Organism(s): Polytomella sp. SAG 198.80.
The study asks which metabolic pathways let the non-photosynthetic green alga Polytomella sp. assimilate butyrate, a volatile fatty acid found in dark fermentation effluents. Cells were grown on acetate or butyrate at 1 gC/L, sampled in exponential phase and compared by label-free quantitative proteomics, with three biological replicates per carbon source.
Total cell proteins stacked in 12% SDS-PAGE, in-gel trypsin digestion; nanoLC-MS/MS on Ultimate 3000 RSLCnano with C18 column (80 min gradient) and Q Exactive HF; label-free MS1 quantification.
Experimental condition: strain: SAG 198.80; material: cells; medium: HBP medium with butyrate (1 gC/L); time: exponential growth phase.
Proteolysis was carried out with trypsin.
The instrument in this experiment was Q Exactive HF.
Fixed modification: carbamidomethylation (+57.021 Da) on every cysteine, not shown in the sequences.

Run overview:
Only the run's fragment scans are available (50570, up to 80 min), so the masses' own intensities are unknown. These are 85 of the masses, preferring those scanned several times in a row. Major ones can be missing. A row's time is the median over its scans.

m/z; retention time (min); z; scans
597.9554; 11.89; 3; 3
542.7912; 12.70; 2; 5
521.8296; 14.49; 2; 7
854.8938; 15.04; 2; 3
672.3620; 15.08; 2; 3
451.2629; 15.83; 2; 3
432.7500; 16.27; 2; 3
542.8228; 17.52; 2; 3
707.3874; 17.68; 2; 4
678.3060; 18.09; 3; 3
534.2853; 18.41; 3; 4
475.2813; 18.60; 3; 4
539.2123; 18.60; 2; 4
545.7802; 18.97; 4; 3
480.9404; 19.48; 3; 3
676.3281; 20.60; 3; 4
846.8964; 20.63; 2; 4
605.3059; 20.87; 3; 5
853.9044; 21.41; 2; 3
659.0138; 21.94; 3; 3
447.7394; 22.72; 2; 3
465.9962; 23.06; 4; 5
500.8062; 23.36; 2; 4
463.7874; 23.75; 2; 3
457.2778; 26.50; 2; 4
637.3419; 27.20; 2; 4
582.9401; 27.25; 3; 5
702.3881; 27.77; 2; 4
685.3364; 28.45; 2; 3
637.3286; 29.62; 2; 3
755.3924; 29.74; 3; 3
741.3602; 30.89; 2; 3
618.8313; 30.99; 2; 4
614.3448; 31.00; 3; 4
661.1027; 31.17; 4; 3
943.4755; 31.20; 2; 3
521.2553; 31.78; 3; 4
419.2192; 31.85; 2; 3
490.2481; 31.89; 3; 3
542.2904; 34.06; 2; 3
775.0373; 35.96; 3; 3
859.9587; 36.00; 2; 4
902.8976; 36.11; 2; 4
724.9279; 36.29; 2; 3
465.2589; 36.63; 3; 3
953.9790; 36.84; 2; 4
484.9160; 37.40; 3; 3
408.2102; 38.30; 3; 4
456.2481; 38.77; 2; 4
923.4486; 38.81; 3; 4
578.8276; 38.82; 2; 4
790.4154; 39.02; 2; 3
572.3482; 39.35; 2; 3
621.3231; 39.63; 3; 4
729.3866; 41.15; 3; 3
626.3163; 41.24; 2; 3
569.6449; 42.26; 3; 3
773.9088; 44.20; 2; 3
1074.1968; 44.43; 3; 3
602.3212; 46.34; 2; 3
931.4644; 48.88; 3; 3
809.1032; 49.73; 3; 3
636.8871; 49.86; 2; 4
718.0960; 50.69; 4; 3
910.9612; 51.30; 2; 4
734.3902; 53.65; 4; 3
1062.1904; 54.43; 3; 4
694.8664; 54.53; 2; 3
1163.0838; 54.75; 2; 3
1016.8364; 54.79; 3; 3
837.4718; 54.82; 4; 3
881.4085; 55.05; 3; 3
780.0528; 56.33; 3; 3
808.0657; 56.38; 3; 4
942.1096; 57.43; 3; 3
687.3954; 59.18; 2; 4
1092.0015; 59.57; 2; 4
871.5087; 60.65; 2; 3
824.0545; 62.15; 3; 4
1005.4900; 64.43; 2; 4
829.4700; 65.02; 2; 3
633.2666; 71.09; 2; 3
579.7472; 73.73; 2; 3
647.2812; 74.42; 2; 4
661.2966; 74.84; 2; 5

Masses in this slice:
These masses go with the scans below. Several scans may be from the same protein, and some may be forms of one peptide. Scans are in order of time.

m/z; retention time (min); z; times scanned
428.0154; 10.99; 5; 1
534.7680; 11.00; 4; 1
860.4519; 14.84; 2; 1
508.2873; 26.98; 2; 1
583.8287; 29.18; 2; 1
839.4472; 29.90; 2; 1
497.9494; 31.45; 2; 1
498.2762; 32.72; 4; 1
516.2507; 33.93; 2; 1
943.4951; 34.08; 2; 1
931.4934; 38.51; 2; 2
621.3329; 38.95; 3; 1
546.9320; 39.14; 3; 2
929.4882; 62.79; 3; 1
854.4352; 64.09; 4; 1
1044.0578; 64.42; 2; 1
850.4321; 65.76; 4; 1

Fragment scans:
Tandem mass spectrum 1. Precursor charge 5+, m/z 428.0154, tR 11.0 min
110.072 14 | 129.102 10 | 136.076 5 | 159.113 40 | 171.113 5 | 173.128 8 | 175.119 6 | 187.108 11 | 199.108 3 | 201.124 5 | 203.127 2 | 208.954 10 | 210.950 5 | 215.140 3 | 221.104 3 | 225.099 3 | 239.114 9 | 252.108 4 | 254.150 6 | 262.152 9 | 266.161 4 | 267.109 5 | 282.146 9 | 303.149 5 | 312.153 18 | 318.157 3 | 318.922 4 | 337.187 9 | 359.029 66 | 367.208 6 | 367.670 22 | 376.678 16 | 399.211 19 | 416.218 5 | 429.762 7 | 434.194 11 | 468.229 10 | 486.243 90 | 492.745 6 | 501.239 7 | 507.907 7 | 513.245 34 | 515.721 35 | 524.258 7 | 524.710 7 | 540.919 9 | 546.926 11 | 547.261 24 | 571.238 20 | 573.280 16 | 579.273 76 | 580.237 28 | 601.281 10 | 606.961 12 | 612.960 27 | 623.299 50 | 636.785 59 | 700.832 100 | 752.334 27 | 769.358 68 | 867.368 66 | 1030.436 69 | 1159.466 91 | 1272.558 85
Call: LSVTPTHKIEYDEHSHSR (0.99)
Protein: Cytochrome b-c1 complex subunit Rieske, mitochondrial (PPAR00522_LOCUS325, A0A7S0UN45, Polytomella parva)
Fragment ions:
Imm-H: 110.072
Imm-Y: 136.076
SV-CO internal: 159.113
TP-CO internal: 171.113
a2: 173.128
y1: 175.119
SV internal: 187.108
TP internal: 199.108
b2: 201.124
TH-H2O internal: 221.104
HS internal: 225.099
TH internal: 239.114
y2: 262.152
HK internal: 266.161
EH internal: 267.109
y5-H2O 2+: 303.149
y5 2+: 312.153
THK internal: 367.208
y6-H2O 2+: 367.670
y6 2+: 376.678
y3: 399.211
y7 2+: 434.194
y4-H2O: 468.229
y4: 486.243
y12 3+: 513.245
y8 2+: 515.721
y13 3+: 546.926
y9-H2O 2+: 571.238
y14 3+: 579.273
y9 2+: 580.237
y15 3+: 612.960
y5: 623.299
y10 2+: 636.785
y11 2+: 700.832
y6: 752.334
y12 2+: 769.358
y7: 867.368
y8: 1030.436
y9: 1159.466
y10: 1272.558

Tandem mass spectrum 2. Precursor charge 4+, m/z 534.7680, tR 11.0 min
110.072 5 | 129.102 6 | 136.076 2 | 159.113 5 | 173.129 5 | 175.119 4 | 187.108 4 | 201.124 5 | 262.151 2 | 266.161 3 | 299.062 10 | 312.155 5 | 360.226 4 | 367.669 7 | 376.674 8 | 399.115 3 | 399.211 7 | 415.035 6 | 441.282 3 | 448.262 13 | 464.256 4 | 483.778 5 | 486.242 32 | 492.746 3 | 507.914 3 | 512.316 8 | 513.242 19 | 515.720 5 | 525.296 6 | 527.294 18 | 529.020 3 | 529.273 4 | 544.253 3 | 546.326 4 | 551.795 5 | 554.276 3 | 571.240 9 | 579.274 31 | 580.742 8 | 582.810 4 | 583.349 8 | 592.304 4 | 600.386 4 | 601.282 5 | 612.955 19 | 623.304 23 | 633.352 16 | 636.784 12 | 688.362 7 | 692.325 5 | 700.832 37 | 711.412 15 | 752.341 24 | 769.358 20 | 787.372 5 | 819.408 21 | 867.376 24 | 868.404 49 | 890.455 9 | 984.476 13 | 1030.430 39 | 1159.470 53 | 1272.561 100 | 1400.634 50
Same neutral mass as scan 1, in a different charge state and at about the same time. The peaks in common include scan 1's y9, y10, y10 2+, y11 2+, y12 2+, y12 3+, y14 3+ and y15 3+.
Call: LSVTPTHKIEYDEHSHSR (0.99)
Protein: Cytochrome b-c1 complex subunit Rieske, mitochondrial (PPAR00522_LOCUS325, A0A7S0UN45, Polytomella parva)
Fragment ions:
Imm-H: 110.072
Imm-Y: 136.076
SV-CO internal: 159.113
a2: 173.129
y1: 175.119
SV internal: 187.108
b2: 201.124
y2: 262.151
HK internal: 266.161
y5 2+: 312.155
y6-H2O 2+: 367.669
y6 2+: 376.674
y3: 399.211
y4: 486.242
y12 3+: 513.242
y8 2+: 515.720
y9-H2O 2+: 571.240
y14 3+: 579.274
y15 3+: 612.955
y5: 623.304
y10 2+: 636.784
y11-NH3 2+: 692.325
y11 2+: 700.832
y6: 752.341
y12 2+: 769.358
y7: 867.376
y14 2+: 868.404
y8: 1030.430
y9: 1159.470
y10: 1272.561
y11: 1400.634

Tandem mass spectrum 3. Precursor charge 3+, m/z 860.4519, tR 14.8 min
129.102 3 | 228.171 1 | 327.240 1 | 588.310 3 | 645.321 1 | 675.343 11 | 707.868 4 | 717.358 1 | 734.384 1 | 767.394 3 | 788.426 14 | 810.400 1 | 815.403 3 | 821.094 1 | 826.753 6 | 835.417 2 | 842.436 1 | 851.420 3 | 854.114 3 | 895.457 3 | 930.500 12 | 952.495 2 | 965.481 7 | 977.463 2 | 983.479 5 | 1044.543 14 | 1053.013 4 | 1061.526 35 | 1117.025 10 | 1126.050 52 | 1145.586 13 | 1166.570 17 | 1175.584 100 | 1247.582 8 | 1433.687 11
Call: none found

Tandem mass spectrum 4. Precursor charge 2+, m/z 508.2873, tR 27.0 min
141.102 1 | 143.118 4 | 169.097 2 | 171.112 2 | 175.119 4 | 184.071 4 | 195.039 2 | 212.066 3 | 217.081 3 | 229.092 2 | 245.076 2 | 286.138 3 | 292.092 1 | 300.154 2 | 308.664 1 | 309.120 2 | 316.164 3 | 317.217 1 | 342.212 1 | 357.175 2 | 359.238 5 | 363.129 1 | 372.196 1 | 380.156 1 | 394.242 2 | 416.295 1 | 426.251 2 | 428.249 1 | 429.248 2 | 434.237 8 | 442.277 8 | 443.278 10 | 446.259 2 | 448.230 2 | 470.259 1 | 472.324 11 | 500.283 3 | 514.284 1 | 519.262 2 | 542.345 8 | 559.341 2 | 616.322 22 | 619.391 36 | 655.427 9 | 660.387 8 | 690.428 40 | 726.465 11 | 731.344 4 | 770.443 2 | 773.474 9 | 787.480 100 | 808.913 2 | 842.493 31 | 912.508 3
Call: NNPAFIALR (0.99)
Protein: Prohibitin (PPAR00522_LOCUS22143, A0A7S0VRM3, Polytomella parva)
Fragment ions:
PA-CO internal: 141.102
PA internal: 169.097
y1: 175.119
b2-NH3: 212.066
b2: 229.092
b3-NH3: 309.120
PAF internal: 316.164
y3-NH3: 342.212
y3: 359.238
b4-NH3: 380.156
y7 2+: 394.242
PAFI internal: 429.248
y4: 472.324
PAFIA internal: 500.283
y5: 619.391
y6: 690.428
y7: 787.480

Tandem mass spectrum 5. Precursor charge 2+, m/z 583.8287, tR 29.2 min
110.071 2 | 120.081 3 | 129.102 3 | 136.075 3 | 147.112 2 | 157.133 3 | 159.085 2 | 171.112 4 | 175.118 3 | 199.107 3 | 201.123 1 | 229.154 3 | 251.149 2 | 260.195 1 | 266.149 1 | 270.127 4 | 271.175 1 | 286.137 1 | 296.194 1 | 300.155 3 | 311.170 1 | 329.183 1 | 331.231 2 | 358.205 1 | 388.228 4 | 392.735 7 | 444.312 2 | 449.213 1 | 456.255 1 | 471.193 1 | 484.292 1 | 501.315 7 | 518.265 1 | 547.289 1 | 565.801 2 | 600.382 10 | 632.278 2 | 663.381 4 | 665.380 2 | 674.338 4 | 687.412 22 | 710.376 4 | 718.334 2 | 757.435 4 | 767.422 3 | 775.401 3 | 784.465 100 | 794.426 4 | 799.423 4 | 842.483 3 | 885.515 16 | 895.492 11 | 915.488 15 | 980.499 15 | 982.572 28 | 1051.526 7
Call: [+42.0106]-AAPTPSVLAAAR (0.99)
Protein: Prohibitin (PPAR00522_LOCUS22143, A0A7S0VRM3, Polytomella parva)
Fragment ions:
PT-CO internal: 171.112
y1: 175.118
PT internal: 199.107
TPS internal: 286.137
y4: 388.228
y8 2+: 392.735
y5-NH3: 484.292
y5: 501.315
y6: 600.382
y7: 687.412
y8: 784.465
y9: 885.515
y10: 982.572

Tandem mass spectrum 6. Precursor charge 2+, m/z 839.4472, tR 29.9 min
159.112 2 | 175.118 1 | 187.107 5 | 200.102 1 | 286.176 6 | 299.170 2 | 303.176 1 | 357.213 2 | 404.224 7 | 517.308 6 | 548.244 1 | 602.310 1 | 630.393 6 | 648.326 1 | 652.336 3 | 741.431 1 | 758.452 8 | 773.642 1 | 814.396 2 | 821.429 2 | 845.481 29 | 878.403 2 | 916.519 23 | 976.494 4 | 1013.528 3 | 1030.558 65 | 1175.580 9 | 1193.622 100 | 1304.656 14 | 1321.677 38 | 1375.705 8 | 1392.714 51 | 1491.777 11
Call: SVVAQYNASQLLTQR (0.99)
Protein: Prohibitin (PPAR00522_LOCUS22143, A0A7S0VRM3, Polytomella parva)
Fragment ions:
a2: 159.112
y1: 175.118
b2: 187.107
AQ internal: 200.102
b3: 286.176
VAQ internal: 299.170
y2: 303.176
b4: 357.213
y3: 404.224
y4: 517.308
y5: 630.393
b6: 648.326
y11-H2O 2+: 652.336
y6-NH3: 741.431
y6: 758.452
y7: 845.481
y8: 916.519
y9-NH3: 1013.528
y9: 1030.558
y10: 1193.622
y11-NH3: 1304.656
y11: 1321.677
b13: 1375.705
y12: 1392.714
y13: 1491.777

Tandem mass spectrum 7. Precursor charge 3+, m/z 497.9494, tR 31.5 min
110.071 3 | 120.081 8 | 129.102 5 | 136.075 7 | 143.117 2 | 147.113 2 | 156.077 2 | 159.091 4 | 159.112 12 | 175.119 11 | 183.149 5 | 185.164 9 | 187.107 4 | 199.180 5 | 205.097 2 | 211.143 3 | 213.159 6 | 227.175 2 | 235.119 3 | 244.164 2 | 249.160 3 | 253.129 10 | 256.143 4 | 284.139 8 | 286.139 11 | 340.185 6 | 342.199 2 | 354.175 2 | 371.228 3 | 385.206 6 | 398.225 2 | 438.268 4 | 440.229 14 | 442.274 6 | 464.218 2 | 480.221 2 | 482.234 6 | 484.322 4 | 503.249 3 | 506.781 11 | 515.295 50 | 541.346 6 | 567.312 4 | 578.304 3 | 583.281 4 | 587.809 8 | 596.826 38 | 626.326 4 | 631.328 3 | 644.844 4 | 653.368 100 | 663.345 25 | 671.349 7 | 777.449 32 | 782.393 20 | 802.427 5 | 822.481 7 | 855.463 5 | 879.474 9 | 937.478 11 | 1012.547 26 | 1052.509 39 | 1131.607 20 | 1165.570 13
Call: SVLYPLRPIYDR (0.90)
Protein: EF hand associated type-2 domain-containing protein (PPAR00522_LOCUS16988, A0A7S0YKH0, Polytomella parva)
Fragment ions:
Imm-Y: 136.075
a2: 159.112
y1: 175.119
PL-CO internal: 183.149
VL-CO internal: 185.164
b2: 187.107
PL internal: 211.143
VL internal: 213.159
y8-NH3 2+: 506.781
y8 2+: 515.295
y9 2+: 596.826
y10 2+: 653.368
y5: 663.345
y6-NH3: 802.427
y8-NH3: 1012.547

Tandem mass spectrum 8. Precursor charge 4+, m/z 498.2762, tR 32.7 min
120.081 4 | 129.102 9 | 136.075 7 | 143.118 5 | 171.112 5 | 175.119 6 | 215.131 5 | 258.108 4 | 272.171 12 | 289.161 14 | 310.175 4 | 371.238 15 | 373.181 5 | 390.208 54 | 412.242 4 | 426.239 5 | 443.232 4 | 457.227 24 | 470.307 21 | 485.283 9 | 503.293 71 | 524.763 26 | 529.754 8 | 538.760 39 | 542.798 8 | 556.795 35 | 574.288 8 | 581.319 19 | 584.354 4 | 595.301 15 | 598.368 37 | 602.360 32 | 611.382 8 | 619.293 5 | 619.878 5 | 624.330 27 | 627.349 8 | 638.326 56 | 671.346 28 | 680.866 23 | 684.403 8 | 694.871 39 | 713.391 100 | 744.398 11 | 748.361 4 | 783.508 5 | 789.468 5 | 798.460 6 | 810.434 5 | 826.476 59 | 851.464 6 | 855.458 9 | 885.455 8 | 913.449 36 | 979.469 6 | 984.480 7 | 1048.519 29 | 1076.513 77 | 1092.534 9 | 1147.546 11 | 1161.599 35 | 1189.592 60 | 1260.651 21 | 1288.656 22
Call: KAPGTEGRPFAYLVLTGGR (0.90)
Protein: Cytochrome b-c1 complex subunit Rieske, mitochondrial (PPAR00522_LOCUS325, A0A7S0UN45, Polytomella parva)
Fragment ions:
Imm-F: 120.081
Imm-Y: 136.075
y1: 175.119
y3: 289.161
y4-NH3: 373.181
y4: 390.208
y5-H2O: 485.283
y5: 503.293
b11 2+: 556.795
y6-H2O: 584.354
y6: 602.360
b12 2+: 638.326
b13 2+: 694.871
b14 2+: 744.398
y15-NH3 2+: 810.434
b16 2+: 851.464

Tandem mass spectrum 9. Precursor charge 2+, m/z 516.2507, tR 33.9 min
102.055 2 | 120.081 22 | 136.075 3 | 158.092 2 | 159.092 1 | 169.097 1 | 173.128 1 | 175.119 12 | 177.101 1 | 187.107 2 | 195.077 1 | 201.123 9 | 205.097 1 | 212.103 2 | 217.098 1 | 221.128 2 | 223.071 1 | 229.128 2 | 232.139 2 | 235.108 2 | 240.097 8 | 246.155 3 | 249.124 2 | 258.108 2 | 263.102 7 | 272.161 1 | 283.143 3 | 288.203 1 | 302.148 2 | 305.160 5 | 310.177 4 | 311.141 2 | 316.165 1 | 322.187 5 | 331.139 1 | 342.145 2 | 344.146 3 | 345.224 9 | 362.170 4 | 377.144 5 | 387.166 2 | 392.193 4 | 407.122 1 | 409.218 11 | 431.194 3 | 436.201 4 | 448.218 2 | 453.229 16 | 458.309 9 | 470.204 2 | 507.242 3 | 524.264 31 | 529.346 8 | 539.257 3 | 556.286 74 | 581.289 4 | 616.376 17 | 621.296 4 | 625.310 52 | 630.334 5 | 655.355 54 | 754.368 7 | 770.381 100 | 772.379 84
Call: GGFDVFYAR (0.99)
Protein: NADH-ubiquinone oxidoreductase chain 5 (nad5, Q8LYV9, Polytomella parva)
Fragment ions:
Imm-F: 120.081
Imm-Y: 136.075
y1-NH3: 158.092
y1: 175.119
GF-CO internal: 177.101
GF internal: 205.097
y2-NH3: 229.128
YA internal: 235.108
y2: 246.155
FD internal: 263.102
FY-CO internal: 283.143
FY internal: 311.141
FDV internal: 362.170
b4: 377.144
y3-NH3: 392.193
y3: 409.218
precursor-H2O 2+: 507.242
y4-NH3: 539.257
y4: 556.286
y5: 655.355
y6: 770.381

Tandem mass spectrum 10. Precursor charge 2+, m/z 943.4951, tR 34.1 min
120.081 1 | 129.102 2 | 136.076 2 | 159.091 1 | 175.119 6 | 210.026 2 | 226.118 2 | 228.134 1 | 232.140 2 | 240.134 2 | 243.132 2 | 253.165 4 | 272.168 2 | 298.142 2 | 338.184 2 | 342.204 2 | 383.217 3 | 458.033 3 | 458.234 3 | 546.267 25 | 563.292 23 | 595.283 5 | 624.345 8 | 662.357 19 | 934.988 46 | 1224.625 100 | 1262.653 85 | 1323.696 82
Call: IREGPAPFNLEVPQYR (0.90)
Protein: Cytochrome b-c1 complex subunit Rieske, mitochondrial (PPAR00522_LOCUS325, A0A7S0UN45, Polytomella parva)
Fragment ions:
Imm-F: 120.081
Imm-Y: 136.076
y1: 175.119
PQ internal: 226.118
NL internal: 228.134
LE internal: 243.132
b2-NH3: 253.165
y2: 338.184
LEV internal: 342.204
y4-NH3: 546.267
y4: 563.292
b6: 624.345
y5: 662.357
precursor-NH3 2+: 934.988
b11: 1224.625
y10: 1262.653
b12: 1323.696

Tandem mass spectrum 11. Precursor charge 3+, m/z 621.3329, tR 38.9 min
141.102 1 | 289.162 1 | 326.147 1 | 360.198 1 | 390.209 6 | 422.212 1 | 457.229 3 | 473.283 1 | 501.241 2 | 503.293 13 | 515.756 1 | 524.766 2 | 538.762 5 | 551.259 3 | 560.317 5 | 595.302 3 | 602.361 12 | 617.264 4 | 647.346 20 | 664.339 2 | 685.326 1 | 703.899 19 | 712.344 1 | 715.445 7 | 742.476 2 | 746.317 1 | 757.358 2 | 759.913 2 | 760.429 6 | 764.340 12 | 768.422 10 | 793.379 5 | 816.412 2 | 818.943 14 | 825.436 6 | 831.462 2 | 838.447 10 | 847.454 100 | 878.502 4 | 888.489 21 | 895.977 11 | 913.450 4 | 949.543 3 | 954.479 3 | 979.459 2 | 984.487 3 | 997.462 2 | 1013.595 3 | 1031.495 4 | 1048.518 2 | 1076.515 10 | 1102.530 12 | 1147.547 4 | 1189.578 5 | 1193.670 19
Compared with scan 8, this peptide measures about 128.10 Da lighter. The peaks in common include that scan's y3, y4, y5 and y6.
Call: APGTEGRPFAYLVLTGGR (0.99)
Protein: Cytochrome b-c1 complex subunit Rieske, mitochondrial (PPAR00522_LOCUS325, A0A7S0UN45, Polytomella parva)
Fragment ions:
a2: 141.102
y3: 289.162
y4: 390.209
b9 2+: 457.229
y5: 503.293
y6: 602.361
y13 2+: 703.899
y7: 715.445
y14 2+: 768.422
y15 2+: 818.943
y16-H2O 2+: 838.447
y16 2+: 847.454
y8: 878.502
y17 2+: 895.977
b9: 913.450
y9: 949.543
b10: 984.487
b11: 1147.547
y11: 1193.670
Apparently also in the isolation window: STHYQFPIGAISSIANR [z=3] - b3 326.147, y3 360.198, y4 473.283, y5 560.317, b5 617.264, y6 647.346, y7 760.429, b6 764.340, y8 831.462, y9 888.489, b9 1031.495, b10 1102.530

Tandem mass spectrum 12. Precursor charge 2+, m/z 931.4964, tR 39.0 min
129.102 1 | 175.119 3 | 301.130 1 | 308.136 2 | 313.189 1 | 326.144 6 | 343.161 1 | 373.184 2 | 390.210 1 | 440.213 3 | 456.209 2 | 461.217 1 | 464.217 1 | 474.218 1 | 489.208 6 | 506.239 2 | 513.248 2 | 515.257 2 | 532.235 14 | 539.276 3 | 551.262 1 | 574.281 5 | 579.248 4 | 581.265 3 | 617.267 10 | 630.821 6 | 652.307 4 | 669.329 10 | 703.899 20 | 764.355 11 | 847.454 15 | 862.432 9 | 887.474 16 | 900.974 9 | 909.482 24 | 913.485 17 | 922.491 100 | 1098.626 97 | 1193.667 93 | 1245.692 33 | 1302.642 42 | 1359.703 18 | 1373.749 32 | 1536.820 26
The same neutral mass as scan 11, in a different charge state and at about the same time. Shared peaks include scan 11's y4, y11, y13 2+ and y16 2+.
Call: APGTEGRPFAYLVLTGGR (0.90)
Protein: Cytochrome b-c1 complex subunit Rieske, mitochondrial (PPAR00522_LOCUS325, A0A7S0UN45, Polytomella parva)
Fragment ions:
y1: 175.119
y4-NH3: 373.184
y4: 390.210
b5: 456.209
b11 2+: 574.281
b12 2+: 630.821
b7-NH3: 652.307
b7: 669.329
y13 2+: 703.899
y16 2+: 847.454
y17-NH3 2+: 887.474
precursor-H2O 2+: 922.491
y11: 1193.667
b13: 1359.703

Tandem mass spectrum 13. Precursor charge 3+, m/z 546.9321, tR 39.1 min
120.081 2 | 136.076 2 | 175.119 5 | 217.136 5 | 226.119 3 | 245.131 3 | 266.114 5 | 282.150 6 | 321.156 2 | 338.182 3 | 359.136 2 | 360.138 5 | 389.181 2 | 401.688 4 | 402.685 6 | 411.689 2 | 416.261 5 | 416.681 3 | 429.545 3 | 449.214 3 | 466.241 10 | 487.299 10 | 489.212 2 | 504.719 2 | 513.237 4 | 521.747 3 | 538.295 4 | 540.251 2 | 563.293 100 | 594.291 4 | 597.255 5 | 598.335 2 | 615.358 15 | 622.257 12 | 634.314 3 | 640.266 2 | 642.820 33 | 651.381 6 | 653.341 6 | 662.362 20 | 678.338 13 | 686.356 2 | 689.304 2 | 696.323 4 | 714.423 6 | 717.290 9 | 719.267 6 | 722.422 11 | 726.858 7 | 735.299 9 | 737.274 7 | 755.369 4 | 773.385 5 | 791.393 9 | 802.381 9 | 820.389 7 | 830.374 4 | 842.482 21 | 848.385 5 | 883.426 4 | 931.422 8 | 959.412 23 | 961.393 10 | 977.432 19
Call: no reliable match

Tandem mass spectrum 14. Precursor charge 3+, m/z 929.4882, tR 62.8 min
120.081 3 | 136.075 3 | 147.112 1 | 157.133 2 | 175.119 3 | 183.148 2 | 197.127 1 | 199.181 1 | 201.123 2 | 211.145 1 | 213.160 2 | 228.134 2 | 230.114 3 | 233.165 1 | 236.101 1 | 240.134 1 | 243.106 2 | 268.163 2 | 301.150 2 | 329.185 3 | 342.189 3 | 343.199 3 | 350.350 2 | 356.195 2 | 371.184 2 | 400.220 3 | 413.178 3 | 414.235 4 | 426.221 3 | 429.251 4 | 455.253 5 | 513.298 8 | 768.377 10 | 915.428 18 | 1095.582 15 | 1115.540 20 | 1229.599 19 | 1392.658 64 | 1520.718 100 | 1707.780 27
Call: AITGAVLVGGGAIWGAYNSLFNVEGGHR (0.90)
Protein: Prohibitin (PPAR00522_LOCUS22143, A0A7S0VRM3, Polytomella parva)
Fragment ions:
Imm-F: 120.081
Imm-Y: 136.075
a2: 157.133
y1: 175.119
SL internal: 201.123
VL internal: 213.160
GAV internal: 228.134
TGA internal: 230.114
GGGA internal: 243.106
b3-H2O: 268.163
b4: 343.199
b5: 414.235
y4: 426.221
b6: 513.298
y7: 768.377
y8: 915.428
y10: 1115.540
y11: 1229.599
y12: 1392.658
y14: 1520.718

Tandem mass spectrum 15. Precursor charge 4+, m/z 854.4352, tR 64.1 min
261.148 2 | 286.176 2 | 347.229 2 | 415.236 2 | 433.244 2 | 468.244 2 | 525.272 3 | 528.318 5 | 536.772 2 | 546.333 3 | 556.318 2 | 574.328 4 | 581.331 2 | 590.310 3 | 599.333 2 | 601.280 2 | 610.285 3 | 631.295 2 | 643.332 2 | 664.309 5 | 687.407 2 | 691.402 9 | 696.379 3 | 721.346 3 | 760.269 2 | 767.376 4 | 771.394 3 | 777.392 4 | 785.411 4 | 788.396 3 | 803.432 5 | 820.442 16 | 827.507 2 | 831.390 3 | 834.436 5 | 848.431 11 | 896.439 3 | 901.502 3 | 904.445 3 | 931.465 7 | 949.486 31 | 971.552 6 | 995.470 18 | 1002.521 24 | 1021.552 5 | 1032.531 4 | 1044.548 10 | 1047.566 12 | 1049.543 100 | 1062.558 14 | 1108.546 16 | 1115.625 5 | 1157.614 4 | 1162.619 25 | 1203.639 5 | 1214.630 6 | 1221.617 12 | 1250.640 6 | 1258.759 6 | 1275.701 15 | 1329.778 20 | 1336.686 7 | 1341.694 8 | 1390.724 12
Call: VLM[+15.9949]TLSAAADTM[+15.9949]ALSSLEVDLSTIEEGSTVTVK (0.90)
Protein: Cytochrome b-c1 complex subunit Rieske, mitochondrial (PPAR00522_LOCUS325, A0A7S0UN45, Polytomella parva)
Fragment ions:
y3: 347.229
a5: 546.333
b5-H2O: 556.318
b5: 574.328
y7: 691.402
b8: 803.432
y8: 820.442
y9-H2O: 931.465
y9: 949.486
y10-H2O: 1044.548
y10: 1062.558
y12: 1250.640

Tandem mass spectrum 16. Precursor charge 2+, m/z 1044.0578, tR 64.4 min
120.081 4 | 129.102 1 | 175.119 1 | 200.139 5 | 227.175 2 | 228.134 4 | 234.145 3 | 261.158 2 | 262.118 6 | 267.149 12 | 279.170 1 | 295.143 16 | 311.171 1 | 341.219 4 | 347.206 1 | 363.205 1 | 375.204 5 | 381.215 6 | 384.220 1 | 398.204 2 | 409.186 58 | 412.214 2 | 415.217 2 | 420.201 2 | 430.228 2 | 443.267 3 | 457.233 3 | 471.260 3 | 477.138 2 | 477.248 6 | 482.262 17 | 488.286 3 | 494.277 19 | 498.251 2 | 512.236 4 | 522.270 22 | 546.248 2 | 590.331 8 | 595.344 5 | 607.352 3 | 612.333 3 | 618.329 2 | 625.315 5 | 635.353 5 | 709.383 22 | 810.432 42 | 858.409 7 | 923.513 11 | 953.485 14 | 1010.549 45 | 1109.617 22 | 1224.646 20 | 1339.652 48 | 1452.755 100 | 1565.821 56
Call: FFNIILDDVSITNLTFSK (0.99)
Protein: Prohibitin (PPAR00522_LOCUS22143, A0A7S0VRM3, Polytomella parva)
Fragment ions:
Imm-F: 120.081
y1-H2O: 129.102
NI-CO internal: 200.139
II internal: 227.175
NI internal: 228.134
y2: 234.145
FN internal: 262.118
a2: 267.149
b2: 295.143
NII internal: 341.219
y3-H2O: 363.205
FNI internal: 375.204
y3: 381.215
b3: 409.186
DVSI internal: 415.217
TNLT internal: 430.228
y4: 482.262
FNII internal: 488.286
a4: 494.277
b4: 522.270
y5: 595.344
b5-NH3: 618.329
b5: 635.353
y6: 709.383
y7: 810.432
y8: 923.513
y9: 1010.549
y10: 1109.617
y11: 1224.646
y13: 1452.755
y14: 1565.821

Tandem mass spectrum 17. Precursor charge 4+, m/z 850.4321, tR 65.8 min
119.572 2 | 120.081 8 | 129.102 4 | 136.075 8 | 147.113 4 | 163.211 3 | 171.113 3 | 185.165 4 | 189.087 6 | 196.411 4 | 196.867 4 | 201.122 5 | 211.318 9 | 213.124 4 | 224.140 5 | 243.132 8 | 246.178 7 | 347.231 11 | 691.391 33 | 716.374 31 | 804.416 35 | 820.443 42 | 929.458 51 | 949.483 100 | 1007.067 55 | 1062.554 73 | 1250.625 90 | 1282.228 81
Compared with scan 15, the neutral mass is about 16.01 Da lighter. The peaks in common include scan 15's y3, y7, y8, y9, y10 and y12.
Call: VLM[+15.9949]TLSAAADTMALSSLEVDLSTIEEGSTVTVK (0.60); or VLMTLSAAADTM[+15.9949]ALSSLEVDLSTIEEGSTVTVK (0.30)
The site of the modification is ambiguous.
Protein: Cytochrome b-c1 complex subunit Rieske, mitochondrial (PPAR00522_LOCUS325, A0A7S0UN45, Polytomella parva)
Fragment ions for the first candidate:
y1-H2O: 129.102
y1: 147.113
a2: 185.165
ST internal: 189.087
LS internal: 201.122
LE internal: 243.132
y2: 246.178
y3: 347.231
y7: 691.391
y8: 820.443
y9: 949.483
y10: 1062.554
y12: 1250.625

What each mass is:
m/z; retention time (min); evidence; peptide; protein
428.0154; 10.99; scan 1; LSVTPTHKIEYDEHSHSR; Cytochrome b-c1 complex subunit Rieske, mitochondrial (A0A7S0UN45)
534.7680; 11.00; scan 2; LSVTPTHKIEYDEHSHSR; Cytochrome b-c1 complex subunit Rieske, mitochondrial (A0A7S0UN45)
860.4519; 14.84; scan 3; unassigned; -
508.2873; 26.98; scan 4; NNPAFIALR; Prohibitin (A0A7S0VRM3)
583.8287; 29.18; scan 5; [+42.0106]-AAPTPSVLAAAR; Prohibitin (A0A7S0VRM3)
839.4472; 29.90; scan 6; SVVAQYNASQLLTQR; Prohibitin (A0A7S0VRM3)
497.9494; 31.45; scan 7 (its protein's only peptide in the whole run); SVLYPLRPIYDR; EF hand associated type-2 domain-containing protein (A0A7S0YKH0) (rests on one peptide)
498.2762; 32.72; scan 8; KAPGTEGRPFAYLVLTGGR; Cytochrome b-c1 complex subunit Rieske, mitochondrial (A0A7S0UN45)
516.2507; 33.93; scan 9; GGFDVFYAR; nad5
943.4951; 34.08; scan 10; IREGPAPFNLEVPQYR; Cytochrome b-c1 complex subunit Rieske, mitochondrial (A0A7S0UN45)
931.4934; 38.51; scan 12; APGTEGRPFAYLVLTGGR; Cytochrome b-c1 complex subunit Rieske, mitochondrial (A0A7S0UN45)
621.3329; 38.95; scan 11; APGTEGRPFAYLVLTGGR; Cytochrome b-c1 complex subunit Rieske, mitochondrial (A0A7S0UN45)
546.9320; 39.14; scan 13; unassigned; -
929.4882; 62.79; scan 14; AITGAVLVGGGAIWGAYNSLFNVEGGHR; Prohibitin (A0A7S0VRM3)
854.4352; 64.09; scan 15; VLM[+15.9949]TLSAAADTM[+15.9949]ALSSLEVDLSTIEEGSTVTVK; Cytochrome b-c1 complex subunit Rieske, mitochondrial (A0A7S0UN45)
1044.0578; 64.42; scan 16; FFNIILDDVSITNLTFSK; Prohibitin (A0A7S0VRM3)
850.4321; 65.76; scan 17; VLM[+15.9949]TLSAAADTMALSSLEVDLSTIEEGSTVTVK (site uncertain); Cytochrome b-c1 complex subunit Rieske, mitochondrial (A0A7S0UN45)

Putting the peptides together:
- Scans 1, 2, 8, 10, 11, 12, 15 and 17: 5 peptides of Cytochrome b-c1 complex subunit Rieske, mitochondrial (PPAR00522_LOCUS325, A0A7S0UN45, Polytomella parva). These scans cover residues 65-101, 115-147 and 228-243 of its 253 residues.
- Scans 4, 5, 6, 14 and 16: 5 peptides of Prohibitin (PPAR00522_LOCUS22143, A0A7S0VRM3, Polytomella parva). These scans cover residues 18-57, 151-165, 182-199 and 252-260 of its 307 residues.